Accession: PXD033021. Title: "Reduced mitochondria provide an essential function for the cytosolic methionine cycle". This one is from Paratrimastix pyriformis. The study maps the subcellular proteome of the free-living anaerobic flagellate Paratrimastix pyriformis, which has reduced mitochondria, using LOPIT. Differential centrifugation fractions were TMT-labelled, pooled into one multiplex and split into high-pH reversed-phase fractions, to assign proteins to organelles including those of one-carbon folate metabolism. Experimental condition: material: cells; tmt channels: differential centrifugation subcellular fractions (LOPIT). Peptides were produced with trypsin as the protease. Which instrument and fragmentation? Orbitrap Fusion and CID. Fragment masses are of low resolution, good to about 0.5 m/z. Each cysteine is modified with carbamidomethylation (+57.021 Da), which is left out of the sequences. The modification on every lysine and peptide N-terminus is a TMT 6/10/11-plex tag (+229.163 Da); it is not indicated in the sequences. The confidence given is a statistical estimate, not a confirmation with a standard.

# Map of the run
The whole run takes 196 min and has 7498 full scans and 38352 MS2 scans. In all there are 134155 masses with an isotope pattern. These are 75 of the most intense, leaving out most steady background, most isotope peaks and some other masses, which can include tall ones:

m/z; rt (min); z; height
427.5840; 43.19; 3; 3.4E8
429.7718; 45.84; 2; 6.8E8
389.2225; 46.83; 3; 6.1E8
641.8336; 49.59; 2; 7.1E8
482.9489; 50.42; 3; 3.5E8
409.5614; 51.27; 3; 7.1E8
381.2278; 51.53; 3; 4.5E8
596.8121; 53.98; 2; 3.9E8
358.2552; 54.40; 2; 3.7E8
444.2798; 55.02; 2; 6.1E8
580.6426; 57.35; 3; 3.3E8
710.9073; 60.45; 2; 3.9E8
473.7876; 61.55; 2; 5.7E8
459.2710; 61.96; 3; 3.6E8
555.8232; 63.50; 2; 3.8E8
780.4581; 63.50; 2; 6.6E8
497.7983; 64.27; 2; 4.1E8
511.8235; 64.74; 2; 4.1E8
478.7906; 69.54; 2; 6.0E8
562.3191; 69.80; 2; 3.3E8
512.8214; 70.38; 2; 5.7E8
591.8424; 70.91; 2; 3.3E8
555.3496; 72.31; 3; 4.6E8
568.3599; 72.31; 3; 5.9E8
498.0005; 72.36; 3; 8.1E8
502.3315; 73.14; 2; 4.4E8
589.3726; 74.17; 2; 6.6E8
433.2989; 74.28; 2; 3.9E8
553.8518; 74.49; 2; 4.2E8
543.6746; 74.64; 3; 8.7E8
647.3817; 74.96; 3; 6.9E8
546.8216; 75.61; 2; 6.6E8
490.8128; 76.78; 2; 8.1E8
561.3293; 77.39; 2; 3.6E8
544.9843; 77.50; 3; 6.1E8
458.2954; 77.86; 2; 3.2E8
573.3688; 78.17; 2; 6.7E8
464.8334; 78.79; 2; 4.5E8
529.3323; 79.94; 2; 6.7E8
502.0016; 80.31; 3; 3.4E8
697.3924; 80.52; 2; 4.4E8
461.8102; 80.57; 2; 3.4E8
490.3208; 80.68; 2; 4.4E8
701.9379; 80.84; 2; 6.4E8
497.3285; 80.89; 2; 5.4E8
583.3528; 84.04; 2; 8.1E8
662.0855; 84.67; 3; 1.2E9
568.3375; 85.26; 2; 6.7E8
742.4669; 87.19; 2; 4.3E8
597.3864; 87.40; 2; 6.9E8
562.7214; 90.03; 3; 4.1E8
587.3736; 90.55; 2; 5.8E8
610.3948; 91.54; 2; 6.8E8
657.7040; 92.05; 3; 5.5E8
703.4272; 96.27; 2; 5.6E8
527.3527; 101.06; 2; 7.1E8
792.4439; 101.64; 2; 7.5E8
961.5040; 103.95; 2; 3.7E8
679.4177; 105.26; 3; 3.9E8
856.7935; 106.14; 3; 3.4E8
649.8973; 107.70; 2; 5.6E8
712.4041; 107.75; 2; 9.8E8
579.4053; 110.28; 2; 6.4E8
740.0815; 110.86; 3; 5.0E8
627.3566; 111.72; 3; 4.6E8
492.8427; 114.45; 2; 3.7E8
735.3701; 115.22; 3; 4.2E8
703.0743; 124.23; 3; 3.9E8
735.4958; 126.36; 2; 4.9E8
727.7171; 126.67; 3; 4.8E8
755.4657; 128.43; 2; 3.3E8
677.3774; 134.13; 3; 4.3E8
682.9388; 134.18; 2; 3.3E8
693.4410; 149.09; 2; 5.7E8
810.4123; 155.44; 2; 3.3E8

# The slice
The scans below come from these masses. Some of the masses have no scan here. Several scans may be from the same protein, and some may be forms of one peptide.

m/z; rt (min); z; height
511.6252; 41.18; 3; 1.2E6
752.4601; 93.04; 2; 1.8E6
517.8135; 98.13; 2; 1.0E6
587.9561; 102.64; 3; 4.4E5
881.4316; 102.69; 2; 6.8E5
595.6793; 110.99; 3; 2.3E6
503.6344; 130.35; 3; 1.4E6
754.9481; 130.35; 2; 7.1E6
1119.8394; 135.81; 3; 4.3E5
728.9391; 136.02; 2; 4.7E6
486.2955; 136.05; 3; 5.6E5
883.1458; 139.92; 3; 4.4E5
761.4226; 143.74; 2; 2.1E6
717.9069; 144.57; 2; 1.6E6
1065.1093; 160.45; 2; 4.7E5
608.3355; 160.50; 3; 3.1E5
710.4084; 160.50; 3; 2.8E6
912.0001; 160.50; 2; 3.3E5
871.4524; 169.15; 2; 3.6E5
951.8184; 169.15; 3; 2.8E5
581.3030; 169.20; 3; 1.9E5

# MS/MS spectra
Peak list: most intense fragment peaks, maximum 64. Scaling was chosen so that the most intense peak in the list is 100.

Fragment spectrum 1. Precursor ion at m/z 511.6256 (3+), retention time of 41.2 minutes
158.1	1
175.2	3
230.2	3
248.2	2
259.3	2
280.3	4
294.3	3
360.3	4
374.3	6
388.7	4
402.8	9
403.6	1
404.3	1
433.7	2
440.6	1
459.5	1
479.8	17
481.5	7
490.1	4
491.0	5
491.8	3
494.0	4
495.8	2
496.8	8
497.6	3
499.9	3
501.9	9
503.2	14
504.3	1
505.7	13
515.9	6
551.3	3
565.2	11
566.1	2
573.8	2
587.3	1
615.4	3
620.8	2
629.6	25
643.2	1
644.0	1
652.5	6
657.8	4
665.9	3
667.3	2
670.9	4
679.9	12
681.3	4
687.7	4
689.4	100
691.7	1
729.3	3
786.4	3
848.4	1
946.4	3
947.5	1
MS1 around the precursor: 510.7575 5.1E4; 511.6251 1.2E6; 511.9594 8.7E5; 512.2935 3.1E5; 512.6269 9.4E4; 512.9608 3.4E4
Identified fragments: y1 = 175.2; b1++ = 294.3; b2++ = 374.3; b3++ = 402.8; y4 = 503.2; y4 M+1 = 504.3; precursor-H2O+++ = 505.7; b5++ = 515.9; b6++ = 565.2; b7++ = 629.6; b8++ = 679.9; y8 = 946.4; y8 M+1 = 947.5
Leading candidate: KCGPEVQTR
Est. probability: 99%

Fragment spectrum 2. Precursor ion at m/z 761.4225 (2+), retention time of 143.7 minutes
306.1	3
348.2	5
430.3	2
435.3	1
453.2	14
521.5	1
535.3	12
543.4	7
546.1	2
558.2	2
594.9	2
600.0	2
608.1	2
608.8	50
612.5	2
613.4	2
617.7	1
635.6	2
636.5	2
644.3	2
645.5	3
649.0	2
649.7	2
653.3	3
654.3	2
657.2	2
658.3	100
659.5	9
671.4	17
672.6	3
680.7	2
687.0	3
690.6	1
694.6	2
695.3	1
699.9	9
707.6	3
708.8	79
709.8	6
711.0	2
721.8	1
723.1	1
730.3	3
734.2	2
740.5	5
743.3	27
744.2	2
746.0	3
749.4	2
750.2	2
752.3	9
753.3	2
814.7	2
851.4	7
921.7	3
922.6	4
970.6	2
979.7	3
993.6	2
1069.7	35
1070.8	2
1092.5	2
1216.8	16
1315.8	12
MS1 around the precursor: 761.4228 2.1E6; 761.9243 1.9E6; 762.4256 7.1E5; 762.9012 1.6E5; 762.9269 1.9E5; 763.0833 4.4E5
Identified fragments: y3 = 306.1; b2 = 430.3; y4 = 453.2; y5-NH3 = 535.3; b3 = 543.4; b4-H2O = 653.3; b4 = 671.4; b5-H2O = 740.5; precursor-H2O++ = 752.3; y8 = 851.4; b7 = 970.6; y9 = 979.7; b8 = 1069.7; b8 M+1 = 1070.8; y10 = 1092.5; b9 = 1216.8; b10 = 1315.8
Leading candidate: SLLQSPDVFVTS
Est. probability: 99%

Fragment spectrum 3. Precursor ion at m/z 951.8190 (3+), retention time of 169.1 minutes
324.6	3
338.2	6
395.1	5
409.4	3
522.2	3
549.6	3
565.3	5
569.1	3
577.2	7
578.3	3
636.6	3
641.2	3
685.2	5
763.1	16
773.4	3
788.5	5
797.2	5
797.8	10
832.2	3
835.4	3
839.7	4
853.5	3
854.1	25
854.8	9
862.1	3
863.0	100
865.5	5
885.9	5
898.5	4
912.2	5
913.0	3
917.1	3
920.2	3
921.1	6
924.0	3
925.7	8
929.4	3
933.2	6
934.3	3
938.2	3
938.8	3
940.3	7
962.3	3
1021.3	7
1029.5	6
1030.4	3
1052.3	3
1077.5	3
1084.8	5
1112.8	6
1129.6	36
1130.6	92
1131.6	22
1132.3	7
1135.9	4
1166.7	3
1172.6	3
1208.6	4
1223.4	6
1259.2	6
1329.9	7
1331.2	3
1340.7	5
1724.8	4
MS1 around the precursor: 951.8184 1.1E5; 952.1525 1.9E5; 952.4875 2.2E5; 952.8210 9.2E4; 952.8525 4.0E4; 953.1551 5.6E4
Identified fragments: y2 = 338.2; y3 = 409.4; y9++ = 565.3; b12++ = 763.1; b13-H2O++ or b13-NH3++ = 797.8; b14-H2O++ or y15-NH3++ = 854.1; b6 = 898.5; b7 = 1029.5; b7 M+1 = 1030.4; y9 = 1129.6; b8 = 1130.6; b8 M+1 = 1131.6; b19++ = 1166.7; y11 = 1329.9; b14 = 1724.8
Leading candidate: SGYVFDMTPPEASLPAYLYLAYR
Est. probability: 90%

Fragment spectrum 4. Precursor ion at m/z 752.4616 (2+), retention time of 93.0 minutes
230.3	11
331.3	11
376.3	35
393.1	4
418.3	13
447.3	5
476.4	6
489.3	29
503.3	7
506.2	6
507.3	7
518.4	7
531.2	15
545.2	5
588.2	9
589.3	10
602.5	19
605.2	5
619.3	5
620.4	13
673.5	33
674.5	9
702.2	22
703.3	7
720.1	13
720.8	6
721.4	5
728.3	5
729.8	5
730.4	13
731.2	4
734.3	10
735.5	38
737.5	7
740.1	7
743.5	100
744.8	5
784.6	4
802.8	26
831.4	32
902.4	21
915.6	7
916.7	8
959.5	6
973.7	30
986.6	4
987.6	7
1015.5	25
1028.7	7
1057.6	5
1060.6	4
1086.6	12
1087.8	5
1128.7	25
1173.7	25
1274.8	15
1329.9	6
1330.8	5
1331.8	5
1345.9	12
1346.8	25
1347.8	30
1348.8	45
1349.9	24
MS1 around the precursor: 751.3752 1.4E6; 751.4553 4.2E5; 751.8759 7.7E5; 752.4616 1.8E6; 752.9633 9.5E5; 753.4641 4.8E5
Identified fragments: b1 = 331.3; y1 = 376.3; b2 = 418.3; y2 = 489.3; a3 = 503.3; b3 = 531.2; b4 = 588.2; y3 = 602.5; y4 = 673.5; y4 M+1 = 674.5; b5 = 702.2; b5 M+1 = 703.3; precursor-H2O++ = 743.5; y5-H2O = 784.6; b6 = 831.4; b7 = 902.4; y6 = 916.7; y7 = 973.7; a8 = 987.6; b8 = 1015.5; y8 = 1086.6; y8 M+1 = 1087.8; b9 = 1128.7; y9 = 1173.7
Leading candidate: TSLGNEALLK
Est. probability: 99%

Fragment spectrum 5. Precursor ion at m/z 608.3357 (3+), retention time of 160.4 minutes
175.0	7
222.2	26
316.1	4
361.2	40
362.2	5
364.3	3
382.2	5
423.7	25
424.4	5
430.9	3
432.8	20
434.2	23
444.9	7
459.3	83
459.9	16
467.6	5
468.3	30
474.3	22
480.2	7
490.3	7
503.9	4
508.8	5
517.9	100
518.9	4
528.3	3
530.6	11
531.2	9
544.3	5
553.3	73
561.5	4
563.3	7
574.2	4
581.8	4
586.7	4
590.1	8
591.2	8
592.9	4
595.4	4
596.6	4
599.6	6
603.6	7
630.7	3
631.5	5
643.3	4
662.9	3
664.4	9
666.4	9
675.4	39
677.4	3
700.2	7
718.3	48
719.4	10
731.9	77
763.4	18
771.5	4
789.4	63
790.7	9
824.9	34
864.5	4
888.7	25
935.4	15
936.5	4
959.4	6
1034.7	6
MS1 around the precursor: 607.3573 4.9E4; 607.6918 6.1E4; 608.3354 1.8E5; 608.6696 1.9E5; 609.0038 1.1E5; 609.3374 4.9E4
Identified fragments: y2 = 361.2; y2 M+1 = 362.2; b6++ = 432.8; y7++ = 444.9; b7-H2O++ = 459.3; b7++ = 468.3; y3 = 474.3; y8++ = 480.2; b8-H2O++ = 508.8; b8++ = 517.9; y9++ = 530.6; b9-H2O++ = 544.3; b9++ = 553.3; b4 = 664.4; b11-H2O++ = 666.4; b11++ = 675.4; y5 = 718.3; y5 M+1 = 719.4; b12++ = 731.9; b5 = 763.4; y6-H2O = 771.5; y6 = 789.4; b13++ = 824.9; b6 = 864.5; b7 = 935.4; b7 M+1 = 936.5; y8 = 959.4; b8 = 1034.7
Leading candidate: ALSYVTAVADEIWR
Est. probability: 99%

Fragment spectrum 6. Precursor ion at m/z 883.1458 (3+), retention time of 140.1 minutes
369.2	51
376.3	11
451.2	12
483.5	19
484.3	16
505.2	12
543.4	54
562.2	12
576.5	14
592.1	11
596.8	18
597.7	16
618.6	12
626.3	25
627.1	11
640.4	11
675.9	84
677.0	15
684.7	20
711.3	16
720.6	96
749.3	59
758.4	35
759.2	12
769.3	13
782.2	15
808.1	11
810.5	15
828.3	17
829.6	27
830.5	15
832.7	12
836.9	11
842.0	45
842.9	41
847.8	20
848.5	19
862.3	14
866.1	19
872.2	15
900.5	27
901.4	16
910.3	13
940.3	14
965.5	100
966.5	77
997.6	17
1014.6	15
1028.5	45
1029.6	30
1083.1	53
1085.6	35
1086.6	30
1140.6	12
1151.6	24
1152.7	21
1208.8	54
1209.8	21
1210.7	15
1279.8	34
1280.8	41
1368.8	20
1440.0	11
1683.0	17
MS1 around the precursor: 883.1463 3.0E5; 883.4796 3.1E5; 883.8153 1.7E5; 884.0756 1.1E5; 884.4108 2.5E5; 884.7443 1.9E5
Identified fragments: y3 = 369.2; y9++ = 483.5; y4 = 484.3; b3 = 505.2; b10++ = 543.4; b4 = 562.2; y10++ = 576.5; b12-H2O++ = 626.3; y12++ = 640.4; b13-H2O++ = 675.9; b13++ = 684.7; b14++ = 720.6; b15++ = 749.3; b6 = 758.4; y7 = 769.3; y15++ = 782.2; y16++ = 810.5; b7 = 829.6; b7 M+1 = 830.5; b16++ = 842.0; b8 = 900.5; b8 M+1 = 901.4; y18++ = 910.3; b18++ = 940.3; y9 = 965.5; y9 M+1 = 966.5; b9 = 1028.5; b9 M+1 = 1029.6; b21++ = 1083.1; b10 = 1085.6; b10 M+1 = 1086.6; b22++ = 1140.6; y10 = 1151.6; y10 M+1 = 1152.7; y11 = 1208.8; y11 M+1 = 1209.8; y12 = 1279.8; b13 = 1368.8; b14 = 1440.0; b16 = 1683.0
Leading candidate: FAGGPVAAQGPSVAGWPVTAIDPPR
Est. probability: 99%

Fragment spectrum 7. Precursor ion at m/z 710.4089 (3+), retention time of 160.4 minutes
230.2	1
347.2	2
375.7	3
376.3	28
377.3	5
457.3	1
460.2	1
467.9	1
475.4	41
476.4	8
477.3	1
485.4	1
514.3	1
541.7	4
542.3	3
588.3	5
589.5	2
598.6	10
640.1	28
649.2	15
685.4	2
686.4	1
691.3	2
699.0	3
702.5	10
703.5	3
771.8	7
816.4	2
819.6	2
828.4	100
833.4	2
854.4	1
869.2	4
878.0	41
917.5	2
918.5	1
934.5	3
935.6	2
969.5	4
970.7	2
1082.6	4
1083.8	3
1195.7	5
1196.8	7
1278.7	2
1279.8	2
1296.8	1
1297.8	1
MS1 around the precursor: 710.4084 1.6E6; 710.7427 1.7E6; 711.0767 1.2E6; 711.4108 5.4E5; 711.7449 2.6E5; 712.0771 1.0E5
Identified fragments: y1 = 376.3; y1 M+1 = 377.3; y2 = 475.4; y2 M+1 = 476.4; b8++ = 541.7; y3 = 588.3; y3 M+1 = 589.5; b9++ = 598.6; b10-H2O++ = 640.1; b10++ = 649.2; y4 = 702.5; y4 M+1 = 703.5; b13++ = 828.4; y5 = 833.4; b14++ = 878.0; y6 = 934.5; b7 = 969.5; b7 M+1 = 970.7; b8 = 1082.6; b9 = 1195.7; b10 = 1296.8
Leading candidate: LGGYAYDLITMNLVK
Est. probability: 99%

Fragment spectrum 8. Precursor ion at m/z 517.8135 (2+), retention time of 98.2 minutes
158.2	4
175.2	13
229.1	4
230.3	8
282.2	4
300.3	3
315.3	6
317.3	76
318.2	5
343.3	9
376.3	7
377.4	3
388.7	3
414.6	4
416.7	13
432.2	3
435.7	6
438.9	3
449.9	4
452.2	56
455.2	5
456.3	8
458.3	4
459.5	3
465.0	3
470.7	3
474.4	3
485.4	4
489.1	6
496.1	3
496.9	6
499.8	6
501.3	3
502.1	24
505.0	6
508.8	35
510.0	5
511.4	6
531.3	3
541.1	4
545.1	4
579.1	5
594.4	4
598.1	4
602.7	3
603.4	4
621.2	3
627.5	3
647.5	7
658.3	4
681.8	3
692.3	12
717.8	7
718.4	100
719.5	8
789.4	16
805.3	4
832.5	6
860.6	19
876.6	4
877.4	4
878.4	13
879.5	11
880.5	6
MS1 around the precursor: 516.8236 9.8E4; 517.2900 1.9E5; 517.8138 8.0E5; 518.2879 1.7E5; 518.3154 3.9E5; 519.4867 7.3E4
Identified fragments: y1-NH3 = 158.2; y1 = 175.2; y2-NH3 = 229.1; y3-NH3 = 300.3; a1 = 315.3; y3 = 317.3; b1 = 343.3; y4 = 432.2; b2 = 456.3; precursor-H2O++ = 508.8; b3 = 603.4; y6 = 692.3; b4 = 718.4; b4 M+1 = 719.5; b5 = 789.4; b6 = 860.6
Leading candidate: LLFDAAR
Est. probability: 99%

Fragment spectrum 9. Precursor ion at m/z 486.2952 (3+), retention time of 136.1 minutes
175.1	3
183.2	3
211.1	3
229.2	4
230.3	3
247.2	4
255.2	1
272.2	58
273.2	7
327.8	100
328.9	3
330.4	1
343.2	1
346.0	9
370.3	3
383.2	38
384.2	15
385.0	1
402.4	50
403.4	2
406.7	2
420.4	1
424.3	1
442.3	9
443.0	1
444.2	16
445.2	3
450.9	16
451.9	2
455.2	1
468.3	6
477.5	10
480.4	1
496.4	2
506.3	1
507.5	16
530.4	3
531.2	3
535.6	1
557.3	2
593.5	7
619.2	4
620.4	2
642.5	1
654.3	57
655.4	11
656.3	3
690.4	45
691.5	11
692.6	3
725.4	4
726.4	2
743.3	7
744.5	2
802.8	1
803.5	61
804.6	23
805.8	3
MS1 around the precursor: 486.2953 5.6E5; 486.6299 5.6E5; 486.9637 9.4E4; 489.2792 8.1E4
Identified fragments: y1 = 175.1; y2 = 272.2; y6++ = 327.8; b4++ = 346.0; b5++ = 402.4; b6-H2O++ or b6-NH3++ = 442.3; y4 = 444.2; y4 M+1 = 445.2; b6++ = 450.9; b7++ = 507.5; y5 = 557.3; b9++ = 593.5; b3 = 619.2; b3 M+1 = 620.4; y6 = 654.3; y6 M+1 = 655.4; b4 = 690.4; b4 M+1 = 691.5; b5 = 803.5; b5 M+1 = 804.6
Leading candidate: IYLALPLGDPR
Est. probability: 99%

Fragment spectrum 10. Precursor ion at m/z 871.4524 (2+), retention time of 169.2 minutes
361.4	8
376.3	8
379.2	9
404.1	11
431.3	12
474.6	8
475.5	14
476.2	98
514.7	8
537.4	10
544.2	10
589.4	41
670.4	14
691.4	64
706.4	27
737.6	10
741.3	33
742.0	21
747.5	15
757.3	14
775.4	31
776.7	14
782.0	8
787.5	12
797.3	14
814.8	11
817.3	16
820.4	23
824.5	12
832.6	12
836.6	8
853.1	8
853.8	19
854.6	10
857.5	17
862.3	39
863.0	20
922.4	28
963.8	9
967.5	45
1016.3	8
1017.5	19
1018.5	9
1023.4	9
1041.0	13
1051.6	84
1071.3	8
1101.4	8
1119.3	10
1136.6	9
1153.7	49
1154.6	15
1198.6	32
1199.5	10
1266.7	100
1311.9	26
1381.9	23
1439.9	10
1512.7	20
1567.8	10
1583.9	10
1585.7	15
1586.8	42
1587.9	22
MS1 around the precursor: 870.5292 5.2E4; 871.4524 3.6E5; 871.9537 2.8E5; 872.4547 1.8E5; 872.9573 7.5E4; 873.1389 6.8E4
Identified fragments: b1 = 361.4; y3 = 431.3; b2 = 476.2; y4 = 544.2; b3 = 589.4; y5 = 691.4; a4 = 747.5; b4-H2O = 757.3; b4 = 775.4; y6 = 820.4; precursor-H2O++ = 862.3; b5 = 922.4; y7 = 967.5; b6 = 1051.6; y8-NH3 = 1136.6; y8 = 1153.7; y8 M+1 = 1154.6; b7 = 1198.6; b7 M+1 = 1199.5; y9 = 1266.7; b8 = 1311.9; y10 = 1381.9; b9 = 1439.9; b10 = 1567.8
Leading candidate: MDLWFEFLQQR
Est. probability: 99%

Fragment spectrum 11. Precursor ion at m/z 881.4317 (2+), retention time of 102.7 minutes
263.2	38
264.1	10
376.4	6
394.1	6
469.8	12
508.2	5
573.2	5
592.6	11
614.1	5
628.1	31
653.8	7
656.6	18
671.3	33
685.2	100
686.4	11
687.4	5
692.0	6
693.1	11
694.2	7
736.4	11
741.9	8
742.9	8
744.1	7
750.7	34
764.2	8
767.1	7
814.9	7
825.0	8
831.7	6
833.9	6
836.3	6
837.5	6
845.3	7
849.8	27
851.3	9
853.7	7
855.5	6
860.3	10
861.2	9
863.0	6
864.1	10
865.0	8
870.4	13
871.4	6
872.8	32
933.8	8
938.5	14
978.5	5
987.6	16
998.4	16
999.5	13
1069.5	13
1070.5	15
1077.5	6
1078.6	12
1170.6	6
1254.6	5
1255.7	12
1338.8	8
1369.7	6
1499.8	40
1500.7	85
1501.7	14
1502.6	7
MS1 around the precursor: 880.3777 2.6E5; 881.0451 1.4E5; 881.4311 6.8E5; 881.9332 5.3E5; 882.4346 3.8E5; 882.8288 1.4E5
Identified fragments: y2 = 263.2; y3 = 394.1; y5 = 508.2; b5 = 614.1; b6 = 685.2; y8 = 693.1; y9 = 764.2; b9 = 870.4; b9 M+1 = 871.4; precursor-H2O++ = 872.8; b11 = 998.4; b12 = 1069.5; y14 = 1077.5; b15 = 1254.6; b18 = 1499.8
Leading candidate: QAGGAAGGAGAAGGAGGMPF
Est. probability: 90%

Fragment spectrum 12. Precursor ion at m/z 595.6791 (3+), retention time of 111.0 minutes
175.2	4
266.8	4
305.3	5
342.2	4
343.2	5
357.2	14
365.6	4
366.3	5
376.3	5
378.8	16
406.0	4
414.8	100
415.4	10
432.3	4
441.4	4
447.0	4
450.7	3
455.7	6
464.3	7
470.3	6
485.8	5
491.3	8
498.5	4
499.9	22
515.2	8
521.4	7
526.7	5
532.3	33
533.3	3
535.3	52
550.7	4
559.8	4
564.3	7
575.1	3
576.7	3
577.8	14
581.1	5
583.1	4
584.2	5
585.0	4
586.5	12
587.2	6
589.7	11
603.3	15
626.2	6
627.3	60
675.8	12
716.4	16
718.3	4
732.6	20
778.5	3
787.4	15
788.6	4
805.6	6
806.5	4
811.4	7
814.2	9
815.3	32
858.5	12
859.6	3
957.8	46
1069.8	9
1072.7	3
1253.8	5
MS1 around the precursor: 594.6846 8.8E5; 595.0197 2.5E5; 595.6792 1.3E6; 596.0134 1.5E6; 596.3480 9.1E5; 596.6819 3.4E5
Identified fragments: y1 = 175.2; y4++ = 266.8; b4++ = 357.2; b5++ = 414.8; b6++ = 464.3; b7++ = 499.9; y4 = 532.3; y4 M+1 = 533.3; b8++ = 535.3; precursor-H2O+++ = 589.7; y5 = 603.3; b10++ = 627.3; b11++ = 675.8; y6 = 716.4; b12++ = 732.6; y7 = 787.4; b5-NH3 = 811.4; y8 = 858.5; y8 M+1 = 859.6; y10 = 1072.7
Leading candidate: TRPEDVAALAPLFR
Est. probability: 99%

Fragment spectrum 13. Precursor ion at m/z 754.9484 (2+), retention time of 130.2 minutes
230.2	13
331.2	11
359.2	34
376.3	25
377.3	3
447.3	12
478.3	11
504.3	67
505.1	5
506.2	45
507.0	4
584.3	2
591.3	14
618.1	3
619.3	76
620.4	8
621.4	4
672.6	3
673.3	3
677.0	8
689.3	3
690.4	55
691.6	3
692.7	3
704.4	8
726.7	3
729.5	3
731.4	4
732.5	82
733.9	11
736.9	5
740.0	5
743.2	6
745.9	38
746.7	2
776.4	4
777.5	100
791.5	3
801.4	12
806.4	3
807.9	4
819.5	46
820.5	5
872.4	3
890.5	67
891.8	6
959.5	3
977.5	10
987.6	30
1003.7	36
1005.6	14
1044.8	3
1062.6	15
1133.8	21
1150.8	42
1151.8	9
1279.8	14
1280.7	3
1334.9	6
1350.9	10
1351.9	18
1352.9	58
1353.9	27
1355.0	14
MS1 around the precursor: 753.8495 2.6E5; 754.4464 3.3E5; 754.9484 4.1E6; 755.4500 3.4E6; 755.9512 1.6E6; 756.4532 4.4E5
Identified fragments: a1 = 331.2; b1 = 359.2; y1 = 376.3; y1 M+1 = 377.3; y2 = 447.3; a2 = 478.3; y3 = 504.3; y3 M+1 = 505.1; b2 = 506.2; b2 M+1 = 507.0; a3 = 591.3; b3 = 619.3; b3 M+1 = 620.4; y4-NH3 = 673.3; y4 = 690.4; y4 M+1 = 691.6; b4 = 732.5; precursor-H2O++ = 745.9; y5 = 777.5; a5 = 791.5; b5-H2O = 801.4; b5 = 819.5; b5 M+1 = 820.5; y6 = 890.5; a6 = 977.5; b6-H2O = 987.6; y7 = 1003.7; b6 = 1005.6; b7 = 1062.6; b8 = 1133.8; y8 = 1150.8; y8 M+1 = 1151.8
Leading candidate: EFLLSWGAK
Est. probability: 99%

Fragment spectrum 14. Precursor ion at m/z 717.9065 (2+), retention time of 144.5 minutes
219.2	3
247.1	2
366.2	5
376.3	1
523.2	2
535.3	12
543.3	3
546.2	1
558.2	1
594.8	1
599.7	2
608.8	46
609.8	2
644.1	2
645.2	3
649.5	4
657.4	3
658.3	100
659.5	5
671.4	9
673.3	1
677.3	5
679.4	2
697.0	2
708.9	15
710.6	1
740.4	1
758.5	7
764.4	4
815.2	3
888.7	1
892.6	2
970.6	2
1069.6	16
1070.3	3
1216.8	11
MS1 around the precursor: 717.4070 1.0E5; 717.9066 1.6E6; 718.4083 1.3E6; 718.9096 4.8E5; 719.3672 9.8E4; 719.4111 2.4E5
Relative to scan 2, the neutral mass is about 87.03 Da lighter. Shared peaks include scan 2's b3, b4, b7, b8 and b9. Shifted by that mass: scan 2's y3 to 219.2 (y2 here), y4 to 366.2 (y3 here), y8 to 764.4 (y7 here).
Identified fragments: y2 = 219.2; y3 = 366.2; b3 = 543.3; b4 = 671.4; y6 = 677.3; precursor-H2O++ = 708.9; b5 = 758.5; y7 = 764.4; b7 = 970.6; b8 = 1069.6; b9 = 1216.8
Leading candidate: SLLQSPDVFVT
Est. probability: 99%

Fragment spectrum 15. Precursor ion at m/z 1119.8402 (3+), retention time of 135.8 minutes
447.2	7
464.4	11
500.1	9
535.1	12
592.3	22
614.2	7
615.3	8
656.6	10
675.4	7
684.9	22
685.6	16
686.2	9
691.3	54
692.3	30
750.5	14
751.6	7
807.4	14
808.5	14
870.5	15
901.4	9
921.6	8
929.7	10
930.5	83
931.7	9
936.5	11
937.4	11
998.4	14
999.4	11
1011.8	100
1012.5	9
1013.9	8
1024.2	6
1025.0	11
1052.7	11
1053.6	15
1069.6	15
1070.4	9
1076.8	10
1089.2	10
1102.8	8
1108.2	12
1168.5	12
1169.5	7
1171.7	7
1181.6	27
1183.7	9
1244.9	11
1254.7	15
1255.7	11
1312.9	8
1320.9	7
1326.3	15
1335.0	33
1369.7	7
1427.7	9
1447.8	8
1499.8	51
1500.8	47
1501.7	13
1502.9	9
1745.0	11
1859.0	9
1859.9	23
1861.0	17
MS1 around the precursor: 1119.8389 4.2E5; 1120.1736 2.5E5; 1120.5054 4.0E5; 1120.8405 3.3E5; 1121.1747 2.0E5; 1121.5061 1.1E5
Compared with scan 11, the neutral mass is about 1595.65 Da heavier. Recurring here: scan 11's b5, b9, b11, b12, b15 and b18. Shifted by that mass: scan 11's y2 to 1859.0 (y20 here).
Identified fragments: y5 = 447.2; b10++ = 464.4; b5 = 614.2; b16++ or y14++ = 656.6; b6 or y15++ = 685.6; y7 = 691.3; y7 M+1 = 692.3; b18++ = 750.5; b9 = 870.5; b21++ = 901.4; y10 = 936.5; b11 = 998.4; b11 M+1 = 999.4; y22++ = 1024.2; y23++ = 1052.7; b12 = 1069.6; b12 M+1 = 1070.4; b25++ = 1089.2; y27-H2O++ = 1171.7; y13 = 1181.6; b14 = 1183.7; y29++ = 1244.9; b15 = 1254.7; b15 M+1 = 1255.7; y15 = 1369.7; y35-H2O++ = 1427.7; b18 = 1499.8; y20 = 1859.0
Leading candidate: QAGGAAGGAGAAGGAGGMPFGMGGMGGMGGMPFGGASR
Est. probability: 90%

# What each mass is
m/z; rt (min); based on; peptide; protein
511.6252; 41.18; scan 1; KCGPEVQTR; Eukaryotic initiation factor 4E (A0ABQ8UQH3)
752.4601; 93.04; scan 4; TSLGNEALLK; Peptidase M16C associated domain-containing protein (A0ABQ8UEQ7)
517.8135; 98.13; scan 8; LLFDAAR; Peptidase M16C associated domain-containing protein (A0ABQ8UEQ7)
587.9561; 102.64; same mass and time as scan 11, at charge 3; QAGGAAGGAGAAGGAGGMPF; Mitochondrial import receptor subunit TOM34 (A0ABQ8UN85)
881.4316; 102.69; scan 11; QAGGAAGGAGAAGGAGGMPF; Mitochondrial import receptor subunit TOM34 (A0ABQ8UN85)
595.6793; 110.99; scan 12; TRPEDVAALAPLFR; Peptidase M16C associated domain-containing protein (A0ABQ8UEQ7)
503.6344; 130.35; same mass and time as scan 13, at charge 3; EFLLSWGAK; Mitochondrial import receptor subunit TOM34 (A0ABQ8UN85)
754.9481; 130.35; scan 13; EFLLSWGAK; Mitochondrial import receptor subunit TOM34 (A0ABQ8UN85)
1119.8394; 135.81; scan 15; QAGGAAGGAGAAGGAGGMPFGMGGMGGMGGMPFGGASR; Mitochondrial import receptor subunit TOM34 (A0ABQ8UN85)
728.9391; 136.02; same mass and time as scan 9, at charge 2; IYLALPLGDPR; Eukaryotic initiation factor 4E (A0ABQ8UQH3)
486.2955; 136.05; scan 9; IYLALPLGDPR; Eukaryotic initiation factor 4E (A0ABQ8UQH3)
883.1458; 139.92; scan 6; FAGGPVAAQGPSVAGWPVTAIDPPR; Peptidase M16C associated domain-containing protein (A0ABQ8UEQ7)
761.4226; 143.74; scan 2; SLLQSPDVFVTS; ceramide glucosyltransferase (A0ABQ8UHK1)
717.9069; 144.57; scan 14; SLLQSPDVFVT; ceramide glucosyltransferase (A0ABQ8UHK1)
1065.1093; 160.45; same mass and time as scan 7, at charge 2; LGGYAYDLITMNLVK; ceramide glucosyltransferase (A0ABQ8UHK1)
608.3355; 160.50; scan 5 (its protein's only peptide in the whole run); ALSYVTAVADEIWR; Ammonium transporter (A0ABQ8UJU0) (rests on one peptide)
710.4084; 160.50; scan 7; LGGYAYDLITMNLVK; ceramide glucosyltransferase (A0ABQ8UHK1)
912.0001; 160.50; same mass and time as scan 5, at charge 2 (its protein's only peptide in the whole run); ALSYVTAVADEIWR; Ammonium transporter (A0ABQ8UJU0) (rests on one peptide)
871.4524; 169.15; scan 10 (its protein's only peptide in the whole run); MDLWFEFLQQR; Defective in cullin neddylation protein (A0ABQ8UFR0) (rests on one peptide)
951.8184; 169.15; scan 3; SGYVFDMTPPEASLPAYLYLAYR; ceramide glucosyltransferase (A0ABQ8UHK1)
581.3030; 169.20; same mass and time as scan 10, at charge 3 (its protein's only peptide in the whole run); MDLWFEFLQQR; Defective in cullin neddylation protein (A0ABQ8UFR0) (rests on one peptide)

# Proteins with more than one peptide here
- Scans 1 and 9: 2 peptides of Eukaryotic initiation factor 4E (PAPYR_1978, A0ABQ8UQH3). These scans cover residues 63-73 and 121-129 of its 158 residues.
- Scans 2, 3, 7 and 14: 4 peptides of ceramide glucosyltransferase (PAPYR_7177, A0ABQ8UHK1). These scans cover residues 155-188 and 228-242 of its 541 residues.
- Scans 4, 6, 8 and 12: 4 peptides of Peptidase M16C associated domain-containing protein (PAPYR_8697, A0ABQ8UEQ7). These scans cover residues 889-895, 1329-1353, 1406-1419 and 1428-1437 of its 1475 residues.
- Scans 11, 13 and 15: 3 peptides of Mitochondrial import receptor subunit TOM34 (PAPYR_3291, A0ABQ8UN85). These scans cover residues 41-49 and 366-403 of its 415 residues.